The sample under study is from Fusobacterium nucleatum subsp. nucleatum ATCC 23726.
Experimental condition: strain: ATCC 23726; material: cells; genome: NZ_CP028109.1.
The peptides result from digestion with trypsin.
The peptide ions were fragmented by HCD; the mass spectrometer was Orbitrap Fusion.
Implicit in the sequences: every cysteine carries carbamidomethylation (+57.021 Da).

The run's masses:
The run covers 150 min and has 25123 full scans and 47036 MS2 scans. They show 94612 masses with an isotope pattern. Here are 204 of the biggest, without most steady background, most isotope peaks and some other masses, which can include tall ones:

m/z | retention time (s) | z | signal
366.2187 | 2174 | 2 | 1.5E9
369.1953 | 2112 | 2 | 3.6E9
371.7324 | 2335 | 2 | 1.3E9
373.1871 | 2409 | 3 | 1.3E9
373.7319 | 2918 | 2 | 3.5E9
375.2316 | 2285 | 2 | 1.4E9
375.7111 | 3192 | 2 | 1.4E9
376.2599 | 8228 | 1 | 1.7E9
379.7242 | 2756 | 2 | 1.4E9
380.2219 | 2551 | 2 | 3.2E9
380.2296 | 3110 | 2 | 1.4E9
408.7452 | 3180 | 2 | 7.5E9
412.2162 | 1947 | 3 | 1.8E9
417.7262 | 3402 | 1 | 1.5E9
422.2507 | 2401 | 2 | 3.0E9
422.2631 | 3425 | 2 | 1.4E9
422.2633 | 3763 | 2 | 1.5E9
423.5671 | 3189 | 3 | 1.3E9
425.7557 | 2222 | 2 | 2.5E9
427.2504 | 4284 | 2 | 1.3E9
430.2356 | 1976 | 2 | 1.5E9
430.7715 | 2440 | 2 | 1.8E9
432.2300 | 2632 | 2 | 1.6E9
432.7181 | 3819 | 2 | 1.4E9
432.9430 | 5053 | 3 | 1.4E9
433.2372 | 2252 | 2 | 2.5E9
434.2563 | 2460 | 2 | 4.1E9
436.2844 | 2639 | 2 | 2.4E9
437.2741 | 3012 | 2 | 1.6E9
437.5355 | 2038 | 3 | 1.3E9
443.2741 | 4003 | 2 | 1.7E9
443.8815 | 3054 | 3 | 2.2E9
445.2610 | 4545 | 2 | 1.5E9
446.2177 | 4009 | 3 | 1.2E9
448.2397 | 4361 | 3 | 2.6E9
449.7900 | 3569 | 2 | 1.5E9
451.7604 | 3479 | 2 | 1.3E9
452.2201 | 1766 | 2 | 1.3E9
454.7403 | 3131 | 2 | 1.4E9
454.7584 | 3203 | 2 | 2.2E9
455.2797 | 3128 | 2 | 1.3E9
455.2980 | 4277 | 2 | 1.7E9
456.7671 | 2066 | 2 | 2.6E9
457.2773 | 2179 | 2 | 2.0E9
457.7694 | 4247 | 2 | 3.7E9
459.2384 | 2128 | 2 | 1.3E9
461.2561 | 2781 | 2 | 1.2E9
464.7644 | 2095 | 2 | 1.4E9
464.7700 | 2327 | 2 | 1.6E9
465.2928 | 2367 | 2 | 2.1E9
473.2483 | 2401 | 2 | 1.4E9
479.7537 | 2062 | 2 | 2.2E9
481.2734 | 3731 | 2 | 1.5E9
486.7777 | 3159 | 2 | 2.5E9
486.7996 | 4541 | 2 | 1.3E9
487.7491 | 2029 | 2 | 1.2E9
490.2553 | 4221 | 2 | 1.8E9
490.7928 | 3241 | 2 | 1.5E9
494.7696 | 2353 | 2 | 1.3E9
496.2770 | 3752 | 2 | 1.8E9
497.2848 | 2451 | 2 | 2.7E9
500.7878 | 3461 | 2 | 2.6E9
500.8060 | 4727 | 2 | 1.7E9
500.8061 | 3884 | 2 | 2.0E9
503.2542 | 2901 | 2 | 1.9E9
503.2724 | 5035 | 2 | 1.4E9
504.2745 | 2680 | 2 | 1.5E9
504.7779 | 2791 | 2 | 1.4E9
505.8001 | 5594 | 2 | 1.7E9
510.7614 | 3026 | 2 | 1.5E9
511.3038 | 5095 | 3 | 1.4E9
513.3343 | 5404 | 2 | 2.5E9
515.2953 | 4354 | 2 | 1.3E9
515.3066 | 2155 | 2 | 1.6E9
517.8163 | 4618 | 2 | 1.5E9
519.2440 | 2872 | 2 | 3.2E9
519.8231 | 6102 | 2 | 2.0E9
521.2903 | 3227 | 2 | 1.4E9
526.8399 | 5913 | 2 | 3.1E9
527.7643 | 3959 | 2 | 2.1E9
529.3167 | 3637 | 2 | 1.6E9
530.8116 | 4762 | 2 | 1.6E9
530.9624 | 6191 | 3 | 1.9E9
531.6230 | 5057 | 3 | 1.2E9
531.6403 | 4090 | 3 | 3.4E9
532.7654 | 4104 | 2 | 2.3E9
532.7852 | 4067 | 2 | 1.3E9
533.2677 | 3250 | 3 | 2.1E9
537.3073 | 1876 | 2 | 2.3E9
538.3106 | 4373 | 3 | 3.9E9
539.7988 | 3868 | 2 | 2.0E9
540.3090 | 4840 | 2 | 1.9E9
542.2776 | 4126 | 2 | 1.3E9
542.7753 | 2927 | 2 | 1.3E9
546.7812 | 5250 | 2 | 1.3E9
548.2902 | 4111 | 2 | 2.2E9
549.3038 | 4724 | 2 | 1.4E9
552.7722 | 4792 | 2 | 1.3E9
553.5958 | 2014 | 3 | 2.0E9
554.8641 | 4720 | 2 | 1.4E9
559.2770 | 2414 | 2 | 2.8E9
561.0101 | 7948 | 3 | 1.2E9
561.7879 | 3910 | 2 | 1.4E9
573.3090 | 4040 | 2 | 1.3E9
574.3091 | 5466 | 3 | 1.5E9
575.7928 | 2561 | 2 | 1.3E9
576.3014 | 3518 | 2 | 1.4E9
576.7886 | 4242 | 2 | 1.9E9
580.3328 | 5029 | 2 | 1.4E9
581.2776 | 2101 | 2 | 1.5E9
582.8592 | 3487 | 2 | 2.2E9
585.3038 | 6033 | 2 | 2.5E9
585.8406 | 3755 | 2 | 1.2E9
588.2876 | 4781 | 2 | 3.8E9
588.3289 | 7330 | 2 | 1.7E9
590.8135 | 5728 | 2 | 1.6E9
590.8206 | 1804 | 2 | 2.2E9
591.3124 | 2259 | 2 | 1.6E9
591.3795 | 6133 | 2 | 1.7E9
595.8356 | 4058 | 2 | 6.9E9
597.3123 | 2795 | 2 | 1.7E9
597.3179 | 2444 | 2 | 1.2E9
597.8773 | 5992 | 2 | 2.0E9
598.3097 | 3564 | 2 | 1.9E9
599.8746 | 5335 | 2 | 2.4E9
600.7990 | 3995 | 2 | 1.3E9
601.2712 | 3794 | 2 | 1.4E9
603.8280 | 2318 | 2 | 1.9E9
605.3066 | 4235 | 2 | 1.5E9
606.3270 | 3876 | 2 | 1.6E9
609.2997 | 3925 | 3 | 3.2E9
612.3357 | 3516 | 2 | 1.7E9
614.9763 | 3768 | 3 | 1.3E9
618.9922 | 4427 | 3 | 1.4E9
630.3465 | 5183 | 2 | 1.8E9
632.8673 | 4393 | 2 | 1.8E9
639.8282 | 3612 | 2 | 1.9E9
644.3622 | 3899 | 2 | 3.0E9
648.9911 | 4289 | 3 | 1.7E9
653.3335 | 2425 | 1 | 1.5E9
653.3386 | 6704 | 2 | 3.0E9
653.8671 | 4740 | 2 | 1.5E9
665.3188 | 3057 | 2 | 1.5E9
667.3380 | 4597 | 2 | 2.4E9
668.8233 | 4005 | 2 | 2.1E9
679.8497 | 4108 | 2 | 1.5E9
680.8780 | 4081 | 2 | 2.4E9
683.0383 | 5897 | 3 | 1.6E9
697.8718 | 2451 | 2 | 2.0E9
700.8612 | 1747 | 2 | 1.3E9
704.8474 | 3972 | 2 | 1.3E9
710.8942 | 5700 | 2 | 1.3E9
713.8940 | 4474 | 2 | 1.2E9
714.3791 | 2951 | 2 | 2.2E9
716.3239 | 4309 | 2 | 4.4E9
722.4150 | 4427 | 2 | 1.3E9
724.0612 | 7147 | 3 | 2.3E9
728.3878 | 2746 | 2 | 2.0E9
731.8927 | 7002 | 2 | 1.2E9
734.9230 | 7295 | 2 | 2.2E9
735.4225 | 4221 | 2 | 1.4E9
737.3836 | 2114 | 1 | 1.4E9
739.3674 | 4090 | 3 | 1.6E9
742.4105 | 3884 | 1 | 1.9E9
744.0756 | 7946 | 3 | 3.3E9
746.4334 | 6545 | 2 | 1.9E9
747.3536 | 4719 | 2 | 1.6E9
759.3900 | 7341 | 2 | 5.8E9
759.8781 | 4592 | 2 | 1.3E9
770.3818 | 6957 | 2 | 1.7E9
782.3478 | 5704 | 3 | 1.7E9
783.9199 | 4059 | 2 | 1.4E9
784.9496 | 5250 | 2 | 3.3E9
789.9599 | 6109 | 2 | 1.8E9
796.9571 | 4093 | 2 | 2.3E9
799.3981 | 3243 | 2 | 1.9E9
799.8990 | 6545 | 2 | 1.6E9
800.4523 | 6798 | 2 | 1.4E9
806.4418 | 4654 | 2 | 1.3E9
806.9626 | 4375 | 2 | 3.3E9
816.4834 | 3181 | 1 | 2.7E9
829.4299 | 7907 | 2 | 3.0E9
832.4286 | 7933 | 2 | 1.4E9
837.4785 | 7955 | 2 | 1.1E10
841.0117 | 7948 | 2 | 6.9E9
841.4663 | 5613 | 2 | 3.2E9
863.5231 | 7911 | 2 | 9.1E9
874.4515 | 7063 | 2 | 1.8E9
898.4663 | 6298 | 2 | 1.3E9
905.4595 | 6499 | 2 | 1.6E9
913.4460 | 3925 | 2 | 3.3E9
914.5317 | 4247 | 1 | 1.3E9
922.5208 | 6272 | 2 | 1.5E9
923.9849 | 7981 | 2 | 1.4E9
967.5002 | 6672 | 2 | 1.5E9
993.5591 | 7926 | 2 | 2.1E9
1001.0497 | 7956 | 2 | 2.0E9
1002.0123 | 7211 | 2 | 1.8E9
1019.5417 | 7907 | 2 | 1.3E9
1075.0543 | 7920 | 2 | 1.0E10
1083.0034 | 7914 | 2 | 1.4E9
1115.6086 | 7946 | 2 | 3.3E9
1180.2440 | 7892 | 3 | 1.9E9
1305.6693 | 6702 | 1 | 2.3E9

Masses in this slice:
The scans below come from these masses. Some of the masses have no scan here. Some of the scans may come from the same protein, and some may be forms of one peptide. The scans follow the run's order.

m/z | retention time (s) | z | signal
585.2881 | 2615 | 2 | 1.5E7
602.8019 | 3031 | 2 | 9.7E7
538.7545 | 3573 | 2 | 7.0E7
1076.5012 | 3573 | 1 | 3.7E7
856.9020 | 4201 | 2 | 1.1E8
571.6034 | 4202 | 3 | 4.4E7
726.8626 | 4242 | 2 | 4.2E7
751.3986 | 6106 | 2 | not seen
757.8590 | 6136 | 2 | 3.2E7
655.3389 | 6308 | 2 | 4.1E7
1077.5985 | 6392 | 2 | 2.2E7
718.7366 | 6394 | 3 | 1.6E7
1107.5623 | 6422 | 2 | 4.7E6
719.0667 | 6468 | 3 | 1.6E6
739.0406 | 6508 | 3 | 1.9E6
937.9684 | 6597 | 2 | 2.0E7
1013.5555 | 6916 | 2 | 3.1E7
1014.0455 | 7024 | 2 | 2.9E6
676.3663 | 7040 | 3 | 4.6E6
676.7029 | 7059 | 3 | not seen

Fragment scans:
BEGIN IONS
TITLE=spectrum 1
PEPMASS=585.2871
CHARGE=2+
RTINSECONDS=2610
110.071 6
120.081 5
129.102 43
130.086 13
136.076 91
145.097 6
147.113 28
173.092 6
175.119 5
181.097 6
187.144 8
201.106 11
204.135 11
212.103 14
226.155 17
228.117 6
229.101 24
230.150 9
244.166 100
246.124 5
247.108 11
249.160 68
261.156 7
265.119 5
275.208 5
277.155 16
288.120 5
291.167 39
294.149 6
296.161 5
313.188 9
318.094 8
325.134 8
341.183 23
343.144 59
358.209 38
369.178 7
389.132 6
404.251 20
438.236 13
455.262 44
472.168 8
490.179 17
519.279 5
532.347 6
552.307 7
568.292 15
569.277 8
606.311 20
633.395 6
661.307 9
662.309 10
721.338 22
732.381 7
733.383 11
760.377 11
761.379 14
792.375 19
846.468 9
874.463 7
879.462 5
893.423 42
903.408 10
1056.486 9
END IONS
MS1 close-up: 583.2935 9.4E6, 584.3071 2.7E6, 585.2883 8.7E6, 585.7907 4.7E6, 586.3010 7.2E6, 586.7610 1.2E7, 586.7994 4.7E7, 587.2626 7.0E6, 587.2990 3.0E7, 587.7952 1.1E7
Annotation: y1 +K at 147.113; y2 +G at 204.135; y3 +S at 291.167; y4 +I at 404.251; y5 +D at 519.279; y6 +S at 606.311; y7 +D at 721.338; y8 +A at 792.375; y9 +T at 893.423; y10 +Y at 1056.486; b2 +IY at 277.155; y1-H2O at 129.102; y1-NH3 at 130.086; a2 at 249.160; TAD internal at 288.120; DSD internal at 318.094; ADSD internal at 389.132; Imm-Y at 136.076
Top hit: IYTADSDISGK [very high, 99%]
From: DUF4198 domain-containing protein (HMPREF0397_1623, D5REI8)

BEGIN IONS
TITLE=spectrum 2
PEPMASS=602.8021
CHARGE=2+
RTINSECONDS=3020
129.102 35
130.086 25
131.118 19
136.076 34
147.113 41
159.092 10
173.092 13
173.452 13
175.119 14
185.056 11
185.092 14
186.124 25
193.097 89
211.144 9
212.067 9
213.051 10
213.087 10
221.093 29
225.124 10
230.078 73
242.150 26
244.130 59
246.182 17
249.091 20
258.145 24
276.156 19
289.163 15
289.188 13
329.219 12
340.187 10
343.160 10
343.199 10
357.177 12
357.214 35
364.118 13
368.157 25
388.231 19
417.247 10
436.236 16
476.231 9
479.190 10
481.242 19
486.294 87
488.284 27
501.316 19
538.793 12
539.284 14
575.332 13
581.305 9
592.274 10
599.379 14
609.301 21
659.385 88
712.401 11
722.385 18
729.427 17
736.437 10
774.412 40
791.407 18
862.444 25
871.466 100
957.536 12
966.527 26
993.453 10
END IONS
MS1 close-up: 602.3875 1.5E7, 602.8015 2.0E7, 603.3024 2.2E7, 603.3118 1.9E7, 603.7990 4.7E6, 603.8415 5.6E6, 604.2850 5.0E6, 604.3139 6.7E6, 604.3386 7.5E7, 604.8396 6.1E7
Annotation: y1 +K at 147.113; y4 +WNK at 575.332; y6 +TD at 791.407; y7 +A at 862.444; b2 +DN at 230.078; b3 +L at 343.160; y1-H2O at 129.102; y1-NH3 at 130.086; b2-H2O at 212.067; b2-NH3 at 213.051; Imm-W at 159.092
Top hit: DNLATDWNKK [very high, 99%]
From: DUF4198 domain-containing protein (HMPREF0397_1623, D5REI8)
Another precursor seems to contribute: GYNPDGTLVNR/2 at m/z 603.30, with y1 at 175.119; b2 at 221.093; y2 at 289.163; y3 at 388.231; y4 at 501.316; y6 at 659.385; y7 at 774.412; y8 at 871.466

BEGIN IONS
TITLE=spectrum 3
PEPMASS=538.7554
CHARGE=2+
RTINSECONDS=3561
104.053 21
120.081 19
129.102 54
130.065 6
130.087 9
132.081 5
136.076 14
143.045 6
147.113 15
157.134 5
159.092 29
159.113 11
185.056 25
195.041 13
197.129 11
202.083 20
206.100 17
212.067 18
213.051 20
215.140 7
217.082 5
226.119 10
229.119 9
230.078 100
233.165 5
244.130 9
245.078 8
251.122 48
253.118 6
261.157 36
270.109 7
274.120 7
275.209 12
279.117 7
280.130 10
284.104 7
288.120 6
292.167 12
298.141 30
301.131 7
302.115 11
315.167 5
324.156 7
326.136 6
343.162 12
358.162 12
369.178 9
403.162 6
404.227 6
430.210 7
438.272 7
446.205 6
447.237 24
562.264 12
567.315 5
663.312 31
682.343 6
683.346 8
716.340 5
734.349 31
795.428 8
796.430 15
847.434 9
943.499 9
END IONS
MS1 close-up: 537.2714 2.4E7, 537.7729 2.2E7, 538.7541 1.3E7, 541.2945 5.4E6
Compared with scan 2, the neutral mass is about 128.09 Da lighter. Shared peaks include that scan's b2, b3 and y1. Moved by the same mass: scan 2's y4 to 447.237 (y3 here), y6 to 663.312 (y5 here), y7 to 734.349 (y6 here).
Annotation: y1 +K at 147.113; y2 +N at 261.157; y3 +W at 447.237; y4 +D at 562.264; y5 +T at 663.312; y6 +A at 734.349; y7 +L at 847.434; b2 +DN at 230.078; b3 +L at 343.162; y1-H2O at 129.102; y1-NH3 at 130.087; y2-NH3 at 244.130; y3-NH3 at 430.210; y6-H2O at 716.340; b2-H2O at 212.067; b2-NH3 at 213.051; b3-NH3 at 326.136; a2 at 202.083; a3 at 315.167; TD internal at 217.082; ATD-H2O internal at 270.109; DW-CO internal at 274.120; ATD internal at 288.120; WN internal at 301.131; DW internal at 302.115; TDW internal at 403.162; Imm-W at 159.092
Top hit: DNLATDWNK [very high, 99%]
From: DUF4198 domain-containing protein (HMPREF0397_1623, D5REI8)
Another precursor seems to contribute: MFLDEYKK/2 at m/z 537.27, with y2 at 275.209; b2 at 279.117; y3 at 438.272; y4 at 567.315; y5 at 682.343; y6 at 795.428

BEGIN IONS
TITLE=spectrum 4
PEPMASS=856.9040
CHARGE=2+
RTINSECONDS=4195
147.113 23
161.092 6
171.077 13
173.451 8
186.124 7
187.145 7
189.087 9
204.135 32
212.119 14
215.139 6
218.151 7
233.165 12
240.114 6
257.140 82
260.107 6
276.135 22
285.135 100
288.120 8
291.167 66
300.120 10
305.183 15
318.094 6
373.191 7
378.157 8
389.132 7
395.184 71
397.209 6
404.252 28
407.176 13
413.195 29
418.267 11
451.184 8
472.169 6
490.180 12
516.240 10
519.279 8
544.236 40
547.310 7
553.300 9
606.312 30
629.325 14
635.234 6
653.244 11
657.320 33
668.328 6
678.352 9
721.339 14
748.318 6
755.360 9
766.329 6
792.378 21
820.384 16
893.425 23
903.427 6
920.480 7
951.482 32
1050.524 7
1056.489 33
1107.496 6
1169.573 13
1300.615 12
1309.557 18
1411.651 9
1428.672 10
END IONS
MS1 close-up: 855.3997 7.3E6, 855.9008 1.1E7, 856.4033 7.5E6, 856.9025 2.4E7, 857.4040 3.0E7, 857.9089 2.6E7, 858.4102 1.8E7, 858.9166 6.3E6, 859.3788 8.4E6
Relative to scan 1, the neutral mass is about 543.23 Da heavier. Recurring here: scan 1's y3, y4, y5, y6, y7, y8, y9 and y10. Moved by the same mass: scan 1's b2 to 820.384 (b6 here).
Annotation: y1 +K at 147.113; y2 +G at 204.135; y3 +S at 291.167; y4 +I at 404.252; y5 +D at 519.279; y6 +S at 606.312; y7 +D at 721.339; y8 +A at 792.378; y9 +T at 893.425; y10 +Y at 1056.489; y11 +I at 1169.573; y12 +M at 1300.615; y13 +Q at 1428.672; b2 +HF at 285.135; b3 +Q at 413.195; b4 +M at 544.236; b5 +I at 657.320; b6 +Y at 820.384; b9 +TAD at 1107.496; b11 +SD at 1309.557; y2-H2O at 186.124; y13-NH3 at 1411.651; b3-H2O at 395.184; b7-H2O at 903.427; a2 at 257.140; a4 at 516.240; a5 at 629.325; QM internal at 260.107; FQ internal at 276.135; TAD internal at 288.120; DSD internal at 318.094; QMI internal at 373.191; ADSD internal at 389.132; FQM internal at 407.176; YTAD internal at 451.184
Top hit: HFQMIYTADSDISGK [very high, 99%]
From: DUF4198 domain-containing protein (HMPREF0397_1623, D5REI8)

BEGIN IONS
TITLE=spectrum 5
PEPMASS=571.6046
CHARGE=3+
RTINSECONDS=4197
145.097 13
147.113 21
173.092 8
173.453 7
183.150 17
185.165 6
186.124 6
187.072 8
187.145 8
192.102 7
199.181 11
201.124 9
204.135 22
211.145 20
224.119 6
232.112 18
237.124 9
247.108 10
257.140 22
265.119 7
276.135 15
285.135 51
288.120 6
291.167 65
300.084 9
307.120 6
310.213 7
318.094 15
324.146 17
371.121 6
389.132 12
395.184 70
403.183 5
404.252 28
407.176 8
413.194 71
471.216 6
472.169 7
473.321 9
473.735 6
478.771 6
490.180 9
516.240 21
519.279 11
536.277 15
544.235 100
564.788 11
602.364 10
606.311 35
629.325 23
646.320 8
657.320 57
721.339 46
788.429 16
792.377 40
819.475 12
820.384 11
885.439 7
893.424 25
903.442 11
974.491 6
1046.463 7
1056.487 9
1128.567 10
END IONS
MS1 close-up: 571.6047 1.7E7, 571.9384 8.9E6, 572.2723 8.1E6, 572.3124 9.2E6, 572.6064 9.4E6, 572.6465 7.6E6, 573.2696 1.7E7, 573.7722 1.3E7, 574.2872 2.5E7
The same neutral mass as scan 4, in a different charge state and at about the same time. Recurring here: scan 4's y3, y4, y5, y6, y7, y8, y9 and y10.
Annotation: y1 +K at 147.113; y2 +G at 204.135; y3 +S at 291.167; y4 +I at 404.252; y5 +D at 519.279; y6 +S at 606.311; y7 +D at 721.339; y8 +A at 792.377; y9 +T at 893.424; y10 +Y at 1056.487; b2 +HF at 285.135; b3 +Q at 413.194; b4 +M at 544.235; b5 +I at 657.320; b6 +Y at 820.384; y2-H2O at 186.124; b3-H2O at 395.184; a2 at 257.140; a4 at 516.240; a5 at 629.325; TA-CO internal at 145.097; TA internal at 173.092; AD internal at 187.072; IS internal at 201.124; YT-CO internal at 237.124; YT-H2O internal at 247.108; YT internal at 265.119; FQ internal at 276.135; TAD internal at 288.120; DSD-H2O internal at 300.084; DSD internal at 318.094; ADSD internal at 389.132; SDIS internal at 403.183; FQM internal at 407.176
Top hit: HFQMIYTADSDISGK [very high, 99%]
From: DUF4198 domain-containing protein (HMPREF0397_1623, D5REI8)

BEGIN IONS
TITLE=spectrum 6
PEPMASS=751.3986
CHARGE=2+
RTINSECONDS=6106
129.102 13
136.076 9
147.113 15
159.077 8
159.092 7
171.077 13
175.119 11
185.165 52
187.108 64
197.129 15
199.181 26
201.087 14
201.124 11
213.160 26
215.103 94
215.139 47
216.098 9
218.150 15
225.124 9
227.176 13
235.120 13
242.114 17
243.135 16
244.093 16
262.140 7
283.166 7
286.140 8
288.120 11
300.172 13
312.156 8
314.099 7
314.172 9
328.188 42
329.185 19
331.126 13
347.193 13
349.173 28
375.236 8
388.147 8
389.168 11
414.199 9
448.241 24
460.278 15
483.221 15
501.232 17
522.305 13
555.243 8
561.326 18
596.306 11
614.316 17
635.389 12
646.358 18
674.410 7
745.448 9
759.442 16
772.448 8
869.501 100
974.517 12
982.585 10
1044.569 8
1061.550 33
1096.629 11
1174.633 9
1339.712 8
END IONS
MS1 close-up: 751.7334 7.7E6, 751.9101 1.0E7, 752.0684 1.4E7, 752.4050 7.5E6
Annotation: y1 +K at 147.113; y2 +A at 218.150; y3 +E at 347.193; y4 +I at 460.278; y5 +W at 646.358; y6 +L at 759.442; y9 +DAV at 1044.569; b2 +EL at 243.135; y1-H2O at 129.102; y2-NH3 at 201.124; y3-H2O at 329.185; b2-H2O at 225.124; b3-H2O at 312.156; b5-H2O at 555.243; a2 at 215.139; Imm-W at 159.092
Top hit: ELSQDAVLWIEAK [very high, 99%]
From: DUF4198 domain-containing protein (HMPREF0397_1623, D5REI8)
Another precursor seems to contribute: DVLLSGGDALLVSDK/2 at m/z 751.41, with b2 at 215.103; y2 at 262.140; b3 at 328.188; y3 at 349.173; y4 at 448.241; y5 at 561.326; y6 at 674.410; y7 at 745.448; y10 at 974.517; y11 at 1061.550; y12 at 1174.633

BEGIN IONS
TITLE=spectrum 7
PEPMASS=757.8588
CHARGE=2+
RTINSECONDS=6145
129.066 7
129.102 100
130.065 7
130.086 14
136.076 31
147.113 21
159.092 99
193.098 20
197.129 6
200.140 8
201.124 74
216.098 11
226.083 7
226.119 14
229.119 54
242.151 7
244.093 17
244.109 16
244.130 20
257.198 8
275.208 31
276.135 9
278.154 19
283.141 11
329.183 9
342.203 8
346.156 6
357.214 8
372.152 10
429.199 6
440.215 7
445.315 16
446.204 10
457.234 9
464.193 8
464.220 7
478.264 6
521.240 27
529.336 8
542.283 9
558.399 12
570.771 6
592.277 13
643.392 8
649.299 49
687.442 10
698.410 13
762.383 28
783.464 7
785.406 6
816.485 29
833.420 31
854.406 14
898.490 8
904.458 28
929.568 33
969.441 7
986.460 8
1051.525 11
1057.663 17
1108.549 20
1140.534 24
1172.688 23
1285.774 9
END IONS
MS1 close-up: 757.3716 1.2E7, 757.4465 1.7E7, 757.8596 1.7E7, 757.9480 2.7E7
Annotation: y1 +K at 147.113; y2 +M at 278.154; y4 +GE at 464.220; y5 +G at 521.240; y6 +A at 592.277; y7 +G at 649.299; y8 +L at 762.383; y9 +A at 833.420; y10 +A at 904.458; y11 +F at 1051.525; y12 +G at 1108.549; b4 at 464.193; y1-H2O at 129.102; y1-NH3 at 130.086; y4-H2O at 446.204; a2 at 193.098; GGE-H2O internal at 226.083; ALG internal at 242.151; GGE internal at 244.093; GFA internal at 276.135; Imm-Y at 136.076; Imm-W at 159.092
Top hit: GYWGFAALGAGGEMK [very high, 98%]
From: DUF4198 domain-containing protein (HMPREF0397_1623, D5REI8)
Another precursor seems to contribute: DLLDKIEELGIKK/2 at m/z 757.45, with b2 at 229.119; y2 at 275.208; b3 at 342.203; y4 at 445.315; b4 at 457.234; y5 at 558.399; y6 at 687.442; b6 at 698.410; y7 at 816.485; y8 at 929.568; y9 at 1057.663; y10 at 1172.688; y11 at 1285.774

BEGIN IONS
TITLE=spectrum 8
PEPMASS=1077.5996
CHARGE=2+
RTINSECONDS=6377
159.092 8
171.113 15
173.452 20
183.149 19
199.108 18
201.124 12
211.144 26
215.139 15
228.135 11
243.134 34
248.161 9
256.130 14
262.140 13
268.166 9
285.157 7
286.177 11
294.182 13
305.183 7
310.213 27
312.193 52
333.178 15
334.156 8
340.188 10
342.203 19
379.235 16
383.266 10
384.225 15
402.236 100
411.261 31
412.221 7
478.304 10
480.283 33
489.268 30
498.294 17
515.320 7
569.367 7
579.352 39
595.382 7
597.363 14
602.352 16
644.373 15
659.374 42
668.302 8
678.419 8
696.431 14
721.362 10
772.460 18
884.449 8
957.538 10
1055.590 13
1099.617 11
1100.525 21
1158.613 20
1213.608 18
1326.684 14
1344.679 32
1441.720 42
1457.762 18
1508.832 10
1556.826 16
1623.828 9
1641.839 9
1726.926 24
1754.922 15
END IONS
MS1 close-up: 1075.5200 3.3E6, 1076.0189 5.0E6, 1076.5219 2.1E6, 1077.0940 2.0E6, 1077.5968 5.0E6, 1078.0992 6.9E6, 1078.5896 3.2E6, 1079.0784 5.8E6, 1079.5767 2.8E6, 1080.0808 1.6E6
Annotation: y2 +DK at 262.140; y3 +A at 333.178; y5 +GV at 489.268; y6 +L at 602.352; y7 +G at 659.374; y8 +L at 772.460; y11 +GGA at 957.538; y14 +GGS at 1158.613; y16 +GE at 1344.679; y17 +I at 1457.762; y18 +V at 1556.826; b2 +TP at 199.108; b3 +I at 312.193; b4 +V at 411.261; b5 +S at 498.294; b6 +V at 597.363; b7 +V at 696.431; b3-H2O at 294.182; b5-H2O at 480.283; b6-H2O at 579.352; b7-H2O at 678.419; a2 at 171.113; a4 at 383.266; a6 at 569.367; PI-CO internal at 183.149; PI internal at 211.144; GLG internal at 228.135; VSV-H2O internal at 268.166; VSV internal at 286.177; PIV internal at 310.213; PIVSVV internal at 595.382
Top hit: TPIVSVVIGEGGSGGALGLGVADK as its M+1 isotope [high, 90%]
From: a variant or close relative of Acetyl-coenzyme A carboxylase carboxyl transferase subunit alpha (accA, Q8RG99)
Another precursor seems to contribute: ELNERLESEIIDISLPGTK/2 at m/z 1078.58, with b2 at 243.134; y2 at 248.161; y3 at 305.183; y4 at 402.236; y5 at 515.320; b7 at 884.449; b9 at 1100.525; b10 at 1213.608; b12 at 1441.720; b14 at 1641.839; b15 at 1754.922

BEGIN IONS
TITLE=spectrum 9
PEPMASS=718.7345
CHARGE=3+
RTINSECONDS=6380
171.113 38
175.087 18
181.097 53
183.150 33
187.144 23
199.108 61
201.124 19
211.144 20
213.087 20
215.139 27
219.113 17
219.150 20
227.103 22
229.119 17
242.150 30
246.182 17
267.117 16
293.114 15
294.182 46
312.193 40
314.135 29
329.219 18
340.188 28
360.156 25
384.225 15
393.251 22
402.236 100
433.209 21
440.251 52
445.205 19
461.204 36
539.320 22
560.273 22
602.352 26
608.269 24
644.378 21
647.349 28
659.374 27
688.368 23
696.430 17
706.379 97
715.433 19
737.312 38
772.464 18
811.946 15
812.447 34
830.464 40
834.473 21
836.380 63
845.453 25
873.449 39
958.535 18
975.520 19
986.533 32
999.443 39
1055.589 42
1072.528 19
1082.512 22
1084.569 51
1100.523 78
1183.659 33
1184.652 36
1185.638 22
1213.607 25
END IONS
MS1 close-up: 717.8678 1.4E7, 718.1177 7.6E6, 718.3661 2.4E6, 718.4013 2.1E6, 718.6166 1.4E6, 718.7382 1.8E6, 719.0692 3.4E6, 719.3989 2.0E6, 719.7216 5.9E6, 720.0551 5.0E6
Annotation: y5 at 644.378; y7 +SN at 845.453; y8 +L at 958.535; y9 +P at 1055.589; b6 at 647.349; b8 +PE at 873.449; b9 +I at 986.533
Top hit: KLANGYPEIIPLSNPITWK [high, 90%]
From: DUF4198 domain-containing protein (HMPREF0397_1623, D5REI8)
Another precursor seems to contribute: ELNERLESEIIDISLPGTK/3 at m/z 719.39, with y4 at 402.236; y6 at 602.352; y7 at 715.433; y8 at 830.464; b9 at 1100.523; b10 at 1213.607

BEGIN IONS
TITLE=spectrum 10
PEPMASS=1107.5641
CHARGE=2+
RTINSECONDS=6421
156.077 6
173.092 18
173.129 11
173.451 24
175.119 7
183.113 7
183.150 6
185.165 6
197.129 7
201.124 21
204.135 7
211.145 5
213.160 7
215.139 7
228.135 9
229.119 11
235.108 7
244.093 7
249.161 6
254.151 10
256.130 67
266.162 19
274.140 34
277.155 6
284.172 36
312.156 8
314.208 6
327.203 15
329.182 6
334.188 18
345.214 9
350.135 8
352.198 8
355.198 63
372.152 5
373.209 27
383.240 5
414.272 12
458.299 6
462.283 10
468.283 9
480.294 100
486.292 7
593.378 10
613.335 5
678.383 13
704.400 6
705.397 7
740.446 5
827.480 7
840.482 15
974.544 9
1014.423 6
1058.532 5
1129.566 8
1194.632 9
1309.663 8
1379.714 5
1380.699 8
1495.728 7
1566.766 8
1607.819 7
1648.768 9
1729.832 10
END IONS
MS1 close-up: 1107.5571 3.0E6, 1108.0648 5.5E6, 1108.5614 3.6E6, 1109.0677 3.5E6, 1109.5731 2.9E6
Annotation: y2 +HK at 284.172; y3 +V at 383.240; y4 +P at 480.294; y5 +I at 593.378; y6 +F at 740.446; y7 +S at 827.480; y8 +F at 974.544; y10 +GY at 1194.632; y12 +AN at 1379.714; b2 +TA at 173.092; b3 +T at 274.140; b4 +V at 373.209; b5 +I at 486.292; y2-H2O at 266.162; y4-H2O at 462.283; b3-H2O at 256.130; b4-H2O at 355.198; b5-H2O at 468.283; a4 at 345.214; a5 at 458.299; TV-CO internal at 173.129; TV-H2O internal at 183.113; IP-CO internal at 183.150; VI-CO internal at 185.165; PV internal at 197.129; TV internal at 201.124; IP internal at 211.145; VI internal at 213.160; YA internal at 235.108; IY-CO internal at 249.161; IY internal at 277.155; TVI internal at 314.208; PVH internal at 334.188; YAD internal at 350.135; ADAN internal at 372.152
Top hit: TATVIYADANGYFSFIPVHK [very high, 99%]
From: DUF4198 domain-containing protein (HMPREF0397_1623, D5REI8)

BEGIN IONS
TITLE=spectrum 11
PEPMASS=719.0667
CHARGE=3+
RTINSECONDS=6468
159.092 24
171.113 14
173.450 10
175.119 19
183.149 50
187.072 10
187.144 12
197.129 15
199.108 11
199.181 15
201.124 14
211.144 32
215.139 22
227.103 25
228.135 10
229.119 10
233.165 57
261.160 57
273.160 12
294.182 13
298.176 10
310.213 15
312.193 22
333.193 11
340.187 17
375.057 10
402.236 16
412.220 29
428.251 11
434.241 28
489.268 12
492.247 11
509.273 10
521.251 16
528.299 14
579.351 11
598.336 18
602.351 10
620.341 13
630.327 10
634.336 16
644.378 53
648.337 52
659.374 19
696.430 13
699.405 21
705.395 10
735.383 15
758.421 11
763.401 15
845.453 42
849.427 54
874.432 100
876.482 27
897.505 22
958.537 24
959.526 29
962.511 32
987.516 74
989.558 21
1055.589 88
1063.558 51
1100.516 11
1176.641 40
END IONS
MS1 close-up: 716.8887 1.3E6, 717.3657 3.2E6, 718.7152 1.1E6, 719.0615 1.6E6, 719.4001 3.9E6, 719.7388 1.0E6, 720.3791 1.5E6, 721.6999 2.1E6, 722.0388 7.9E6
Compared with scan 9, this peptide measures about 1.00 Da heavier. Recurring here: scan 9's y5, y7, y8 and y9. Moved by the same mass: scan 9's b6 to 648.337, b8 to 874.432, b9 to 987.516.
Annotation: y2 +WK at 333.193; y3 +T at 434.241; y5 +PI at 644.378; y6 +N at 758.421; y7 +S at 845.453; y8 +L at 958.537; y9 +P at 1055.589; y9(2+) at 528.299; b4 at 428.251; b6 +GY at 648.337; b8 +PE at 874.432; b9 +I at 987.516; b6-H2O at 630.327; a6 at 620.341; a9 at 959.526; PIT-H2O internal at 294.182; PLS internal at 298.176; PIT internal at 312.193; PEI internal at 340.187; PLSN internal at 412.220; PLSNP internal at 509.273; Imm-W at 159.092
Top hit: KLAN[Deamidated]GYPEIIPLSNPITWK [high, 95%]
From: DUF4198 domain-containing protein (HMPREF0397_1623, D5REI8)

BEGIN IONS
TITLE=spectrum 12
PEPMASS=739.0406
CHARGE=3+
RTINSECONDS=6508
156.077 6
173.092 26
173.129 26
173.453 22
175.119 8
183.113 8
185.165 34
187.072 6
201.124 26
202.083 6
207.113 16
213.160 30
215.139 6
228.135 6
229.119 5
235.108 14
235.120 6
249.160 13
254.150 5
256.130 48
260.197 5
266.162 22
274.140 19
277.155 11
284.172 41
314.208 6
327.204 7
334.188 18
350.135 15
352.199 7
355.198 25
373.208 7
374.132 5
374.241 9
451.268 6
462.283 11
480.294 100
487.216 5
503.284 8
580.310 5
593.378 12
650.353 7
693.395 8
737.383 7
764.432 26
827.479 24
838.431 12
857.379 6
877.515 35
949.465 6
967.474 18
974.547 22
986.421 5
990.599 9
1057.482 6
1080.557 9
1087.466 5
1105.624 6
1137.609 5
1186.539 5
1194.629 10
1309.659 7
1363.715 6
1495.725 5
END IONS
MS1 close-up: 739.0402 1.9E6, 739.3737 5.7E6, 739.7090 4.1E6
Compared with scan 10, this peptide measures about 0.99 Da heavier. Recurring here: that scan's b3, b4, y2, y4, y5, y7, y8 and y10.
Annotation: y2 +HK at 284.172; y4 +PV at 480.294; y5 +I at 593.378; y7 +SF at 827.479; y8 +F at 974.547; y9 +Y at 1137.609; y10 +G at 1194.629; y11 +N[Deamidated] at 1309.659; y13 +DA at 1495.725; b2 +TA at 173.092; b3 +T at 274.140; b4 +V at 373.208; y2-H2O at 266.162; y4-H2O at 462.283; b3-H2O at 256.130; b4-H2O at 355.198; TVI internal at 314.208; PVH internal at 334.188; YAD internal at 350.135
Top hit: TATVIYADAN[Deamidated]GYFSFIPVHK [very high, 98%]
From: DUF4198 domain-containing protein (HMPREF0397_1623, D5REI8)

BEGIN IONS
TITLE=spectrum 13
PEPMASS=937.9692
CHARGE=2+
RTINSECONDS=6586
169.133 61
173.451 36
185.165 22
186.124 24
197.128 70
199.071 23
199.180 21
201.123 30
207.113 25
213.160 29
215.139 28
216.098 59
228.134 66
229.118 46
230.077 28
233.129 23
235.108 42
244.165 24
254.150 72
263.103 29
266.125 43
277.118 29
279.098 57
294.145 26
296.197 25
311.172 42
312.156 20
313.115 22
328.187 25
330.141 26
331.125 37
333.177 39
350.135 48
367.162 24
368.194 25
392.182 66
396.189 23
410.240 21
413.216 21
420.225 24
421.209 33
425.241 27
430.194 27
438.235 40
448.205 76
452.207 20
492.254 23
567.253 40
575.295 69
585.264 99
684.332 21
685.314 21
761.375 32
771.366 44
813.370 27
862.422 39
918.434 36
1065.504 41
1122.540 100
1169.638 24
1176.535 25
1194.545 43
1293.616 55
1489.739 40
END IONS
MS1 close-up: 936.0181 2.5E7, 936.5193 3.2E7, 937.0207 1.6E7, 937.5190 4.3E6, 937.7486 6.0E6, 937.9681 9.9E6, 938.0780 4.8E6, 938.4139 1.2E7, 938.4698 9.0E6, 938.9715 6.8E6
Annotation: y3 +GEK at 333.177; y4 +N[Deamidated] at 448.205; y5 +H at 585.264; y6 +V at 684.332; y7 +S at 771.366; y8 +F at 918.434; y9 +F at 1065.504; y10 +E at 1194.545; y11 +V at 1293.616; y13 +PV at 1489.739; y4-H2O at 430.194; y5-H2O at 567.253; y10-H2O at 1176.535; b3-H2O at 254.150; b4-H2O at 368.194; a3 at 244.165; PVV internal at 296.197; NPV internal at 311.172; VVE internal at 328.187; NPVV internal at 410.240; PVVE internal at 425.241
Top hit: GTINPVVEFFSVHN[Deamidated]GEK [very high, 98%]
From: DUF4198 domain-containing protein (HMPREF0397_1623, D5REI8)

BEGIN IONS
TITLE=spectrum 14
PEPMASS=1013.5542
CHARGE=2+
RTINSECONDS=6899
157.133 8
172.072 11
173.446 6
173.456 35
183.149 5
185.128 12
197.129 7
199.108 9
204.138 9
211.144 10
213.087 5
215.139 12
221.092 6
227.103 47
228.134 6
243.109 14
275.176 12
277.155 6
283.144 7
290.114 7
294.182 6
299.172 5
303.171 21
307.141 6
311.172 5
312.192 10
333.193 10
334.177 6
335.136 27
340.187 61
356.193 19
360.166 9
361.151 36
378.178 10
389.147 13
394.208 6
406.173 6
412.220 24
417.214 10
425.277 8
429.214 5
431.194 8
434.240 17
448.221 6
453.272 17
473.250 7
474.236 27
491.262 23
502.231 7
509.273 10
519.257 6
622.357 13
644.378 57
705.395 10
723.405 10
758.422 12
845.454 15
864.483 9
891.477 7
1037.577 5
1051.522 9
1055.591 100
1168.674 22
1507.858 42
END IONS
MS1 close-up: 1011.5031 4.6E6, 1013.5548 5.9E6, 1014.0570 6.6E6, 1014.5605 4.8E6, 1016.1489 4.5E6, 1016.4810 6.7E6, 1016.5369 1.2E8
Relative to scan 9, the neutral mass is about 128.09 Da lighter. The peaks in common include scan 9's y5, y7 and y9. Shifted by that mass: scan 9's b6 to 519.257 (b5 here).
Annotation: y2 +WK at 333.193; y3 +T at 434.240; y5 +PI at 644.378; y6 +N at 758.422; y7 +S at 845.454; y9 +PL at 1055.591; y10 +I at 1168.674; y13 +PEI at 1507.858; b2 +LA at 185.128; b3 +N at 299.172; b4 +G at 356.193; b5 +Y at 519.257; y3-NH3 at 417.214; y9-H2O at 1037.577; b5-NH3 at 502.231; a2 at 157.133; a5 at 491.262; ANG internal at 243.109; PIT-H2O internal at 294.182; PIT internal at 312.192; NGY internal at 335.136; PEI internal at 340.187; ANGY internal at 406.173; PLSN internal at 412.220; PEII internal at 453.272; PLSNP internal at 509.273; PLSNPI internal at 622.357
Top hit: LANGYPEIIPLSNPITWK [very high, 99%]
From: DUF4198 domain-containing protein (HMPREF0397_1623, D5REI8)

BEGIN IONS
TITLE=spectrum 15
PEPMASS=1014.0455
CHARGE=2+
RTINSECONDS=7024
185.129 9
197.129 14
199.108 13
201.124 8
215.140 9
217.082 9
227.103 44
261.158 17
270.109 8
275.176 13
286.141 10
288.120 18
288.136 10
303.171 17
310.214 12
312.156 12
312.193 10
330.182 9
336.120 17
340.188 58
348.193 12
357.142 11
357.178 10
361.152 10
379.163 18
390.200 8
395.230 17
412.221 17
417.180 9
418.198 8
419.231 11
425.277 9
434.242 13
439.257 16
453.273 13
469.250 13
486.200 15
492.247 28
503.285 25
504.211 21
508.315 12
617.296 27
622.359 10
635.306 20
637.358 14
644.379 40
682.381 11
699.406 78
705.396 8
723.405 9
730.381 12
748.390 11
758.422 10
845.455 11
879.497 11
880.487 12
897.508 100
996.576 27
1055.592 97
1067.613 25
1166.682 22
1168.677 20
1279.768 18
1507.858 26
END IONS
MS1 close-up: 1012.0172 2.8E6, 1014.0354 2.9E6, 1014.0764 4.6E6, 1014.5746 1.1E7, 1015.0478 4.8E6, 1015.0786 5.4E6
Relative to scan 14, the neutral mass is about 0.98 Da heavier. Shared peaks include that scan's b2, y3, y5, y6, y7, y9, y10 and y13. Shifted by that mass: scan 14's b4 to 357.178.
Annotation: y3 +TWK at 434.242; y5 +PI at 644.379; y6 +N at 758.422; y7 +S at 845.455; y9 +PL at 1055.592; y10 +I at 1168.677; y13 +PEI at 1507.858; b2 +LA at 185.129; b4 +N[Deamidated]G at 357.178; b6 +YP at 617.296; PIT internal at 312.193; N[Deamidated]GY internal at 336.120; PEI internal at 340.188; PLSN internal at 412.221; PEII internal at 453.273; PLSNPI internal at 622.359
Top hit: LAN[Deamidated]GYPEIIPLSNPITWK [high, 95%]
From: DUF4198 domain-containing protein (HMPREF0397_1623, D5REI8)

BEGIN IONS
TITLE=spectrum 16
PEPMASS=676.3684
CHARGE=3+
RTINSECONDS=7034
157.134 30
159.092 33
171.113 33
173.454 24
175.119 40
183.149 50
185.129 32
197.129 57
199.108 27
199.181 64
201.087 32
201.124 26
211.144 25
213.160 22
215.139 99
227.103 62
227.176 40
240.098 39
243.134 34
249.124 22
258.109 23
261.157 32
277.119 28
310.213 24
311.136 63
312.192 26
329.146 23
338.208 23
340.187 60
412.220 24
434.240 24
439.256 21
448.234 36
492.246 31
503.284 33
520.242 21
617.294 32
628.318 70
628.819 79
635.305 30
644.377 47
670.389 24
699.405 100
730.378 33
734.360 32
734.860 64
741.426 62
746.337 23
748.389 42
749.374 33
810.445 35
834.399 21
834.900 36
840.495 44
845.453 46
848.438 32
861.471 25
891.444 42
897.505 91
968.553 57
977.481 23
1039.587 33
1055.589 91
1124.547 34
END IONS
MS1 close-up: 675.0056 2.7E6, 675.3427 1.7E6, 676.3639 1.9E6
Same neutral mass as scan 15, in a different charge state and at about the same time. The peaks in common include that scan's b2, b6, y3, y5, y7 and y9.
Annotation: y3 +TWK at 434.240; y5 +PI at 644.377; y7 +SN at 845.453; y9 +PL at 1055.589; b2 +LA at 185.129; b5 +N[Deamidated]GY at 520.242; b6 +P at 617.294; b7 +E at 746.337; a2 at 157.134; a5 at 492.246; Imm-W at 159.092
Top hit: LAN[Deamidated]GYPEIIPLSNPITWK [high, 85%]
From: DUF4198 domain-containing protein (HMPREF0397_1623, D5REI8)

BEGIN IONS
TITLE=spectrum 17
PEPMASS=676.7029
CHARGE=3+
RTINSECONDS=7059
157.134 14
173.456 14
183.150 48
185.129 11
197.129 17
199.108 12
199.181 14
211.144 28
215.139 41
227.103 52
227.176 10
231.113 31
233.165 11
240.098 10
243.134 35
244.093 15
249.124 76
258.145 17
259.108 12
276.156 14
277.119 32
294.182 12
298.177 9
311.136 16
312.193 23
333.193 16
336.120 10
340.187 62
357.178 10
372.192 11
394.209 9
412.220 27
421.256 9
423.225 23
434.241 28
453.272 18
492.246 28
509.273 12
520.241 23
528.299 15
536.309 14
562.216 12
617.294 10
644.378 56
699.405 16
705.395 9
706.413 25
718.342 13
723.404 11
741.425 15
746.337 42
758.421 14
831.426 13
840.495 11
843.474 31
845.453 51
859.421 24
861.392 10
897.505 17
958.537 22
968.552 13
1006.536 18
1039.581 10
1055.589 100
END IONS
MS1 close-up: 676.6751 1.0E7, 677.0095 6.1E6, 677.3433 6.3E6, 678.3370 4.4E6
Annotation: y2 +WK at 333.193; y3 +T at 434.241; y5 +PI at 644.378; y6 +N at 758.421; y7 +S at 845.453; y8 +L at 958.537; y9 +P at 1055.589; y9(2+) at 528.299; b2 +LA at 185.129; b4 +N[Deamidated]G at 357.178; b5 +Y at 520.241; b6 +P at 617.294; b7 +E at 746.337; b8 +I at 859.421; a2 at 157.134; a5 at 492.246; a7 at 718.342; a8 at 831.426; AN[Deamidated]G internal at 244.093; PIT-H2O internal at 294.182; PLS internal at 298.177; PIT internal at 312.193; N[Deamidated]GY internal at 336.120; PEI internal at 340.187; PLSN internal at 412.220; PEII internal at 453.272; PLSNP internal at 509.273
Top hit: LAN[Deamidated]GYPEIIPLSNPITWK as its M+1 isotope [high, 90%]
From: DUF4198 domain-containing protein (HMPREF0397_1623, D5REI8)

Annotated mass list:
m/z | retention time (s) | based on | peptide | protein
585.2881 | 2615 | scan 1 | IYTADSDISGK | DUF4198 domain-containing protein (D5REI8)
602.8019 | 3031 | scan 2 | DNLATDWNKK | DUF4198 domain-containing protein (D5REI8)
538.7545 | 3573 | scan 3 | DNLATDWNK | DUF4198 domain-containing protein (D5REI8)
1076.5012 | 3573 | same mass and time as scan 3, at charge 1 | DNLATDWNK | DUF4198 domain-containing protein (D5REI8)
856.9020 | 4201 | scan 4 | HFQMIYTADSDISGK | DUF4198 domain-containing protein (D5REI8)
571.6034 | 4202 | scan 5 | HFQMIYTADSDISGK | DUF4198 domain-containing protein (D5REI8)
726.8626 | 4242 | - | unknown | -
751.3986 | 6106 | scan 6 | ELSQDAVLWIEAK | DUF4198 domain-containing protein (D5REI8)
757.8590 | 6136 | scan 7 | GYWGFAALGAGGEMK | DUF4198 domain-containing protein (D5REI8)
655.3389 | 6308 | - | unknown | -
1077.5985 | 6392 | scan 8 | TPIVSVVIGEGGSGGALGLGVADK as its M+1 isotope | a variant or close relative of accA
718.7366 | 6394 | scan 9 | KLANGYPEIIPLSNPITWK | DUF4198 domain-containing protein (D5REI8)
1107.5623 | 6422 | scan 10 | TATVIYADANGYFSFIPVHK | DUF4198 domain-containing protein (D5REI8)
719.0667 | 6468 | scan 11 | KLAN[Deamidated]GYPEIIPLSNPITWK | DUF4198 domain-containing protein (D5REI8)
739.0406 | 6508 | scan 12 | TATVIYADAN[Deamidated]GYFSFIPVHK | DUF4198 domain-containing protein (D5REI8)
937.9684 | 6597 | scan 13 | GTINPVVEFFSVHN[Deamidated]GEK | DUF4198 domain-containing protein (D5REI8)
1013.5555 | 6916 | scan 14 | LANGYPEIIPLSNPITWK | DUF4198 domain-containing protein (D5REI8)
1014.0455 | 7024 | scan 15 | LAN[Deamidated]GYPEIIPLSNPITWK | DUF4198 domain-containing protein (D5REI8)
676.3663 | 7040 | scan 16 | LAN[Deamidated]GYPEIIPLSNPITWK | DUF4198 domain-containing protein (D5REI8)
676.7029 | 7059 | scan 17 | LAN[Deamidated]GYPEIIPLSNPITWK as its M+1 isotope | DUF4198 domain-containing protein (D5REI8)

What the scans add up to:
- Scans 1, 2, 3, 4, 5, 6, 7, 9, 10, 11, 12, 13, 14, 15, 16 and 17: 10 peptides of DUF4198 domain-containing protein (HMPREF0397_1623, D5REI8). These scans cover residues 22-36, 65-81, 148-175, 219-253 and 258-270 of its 270 residues.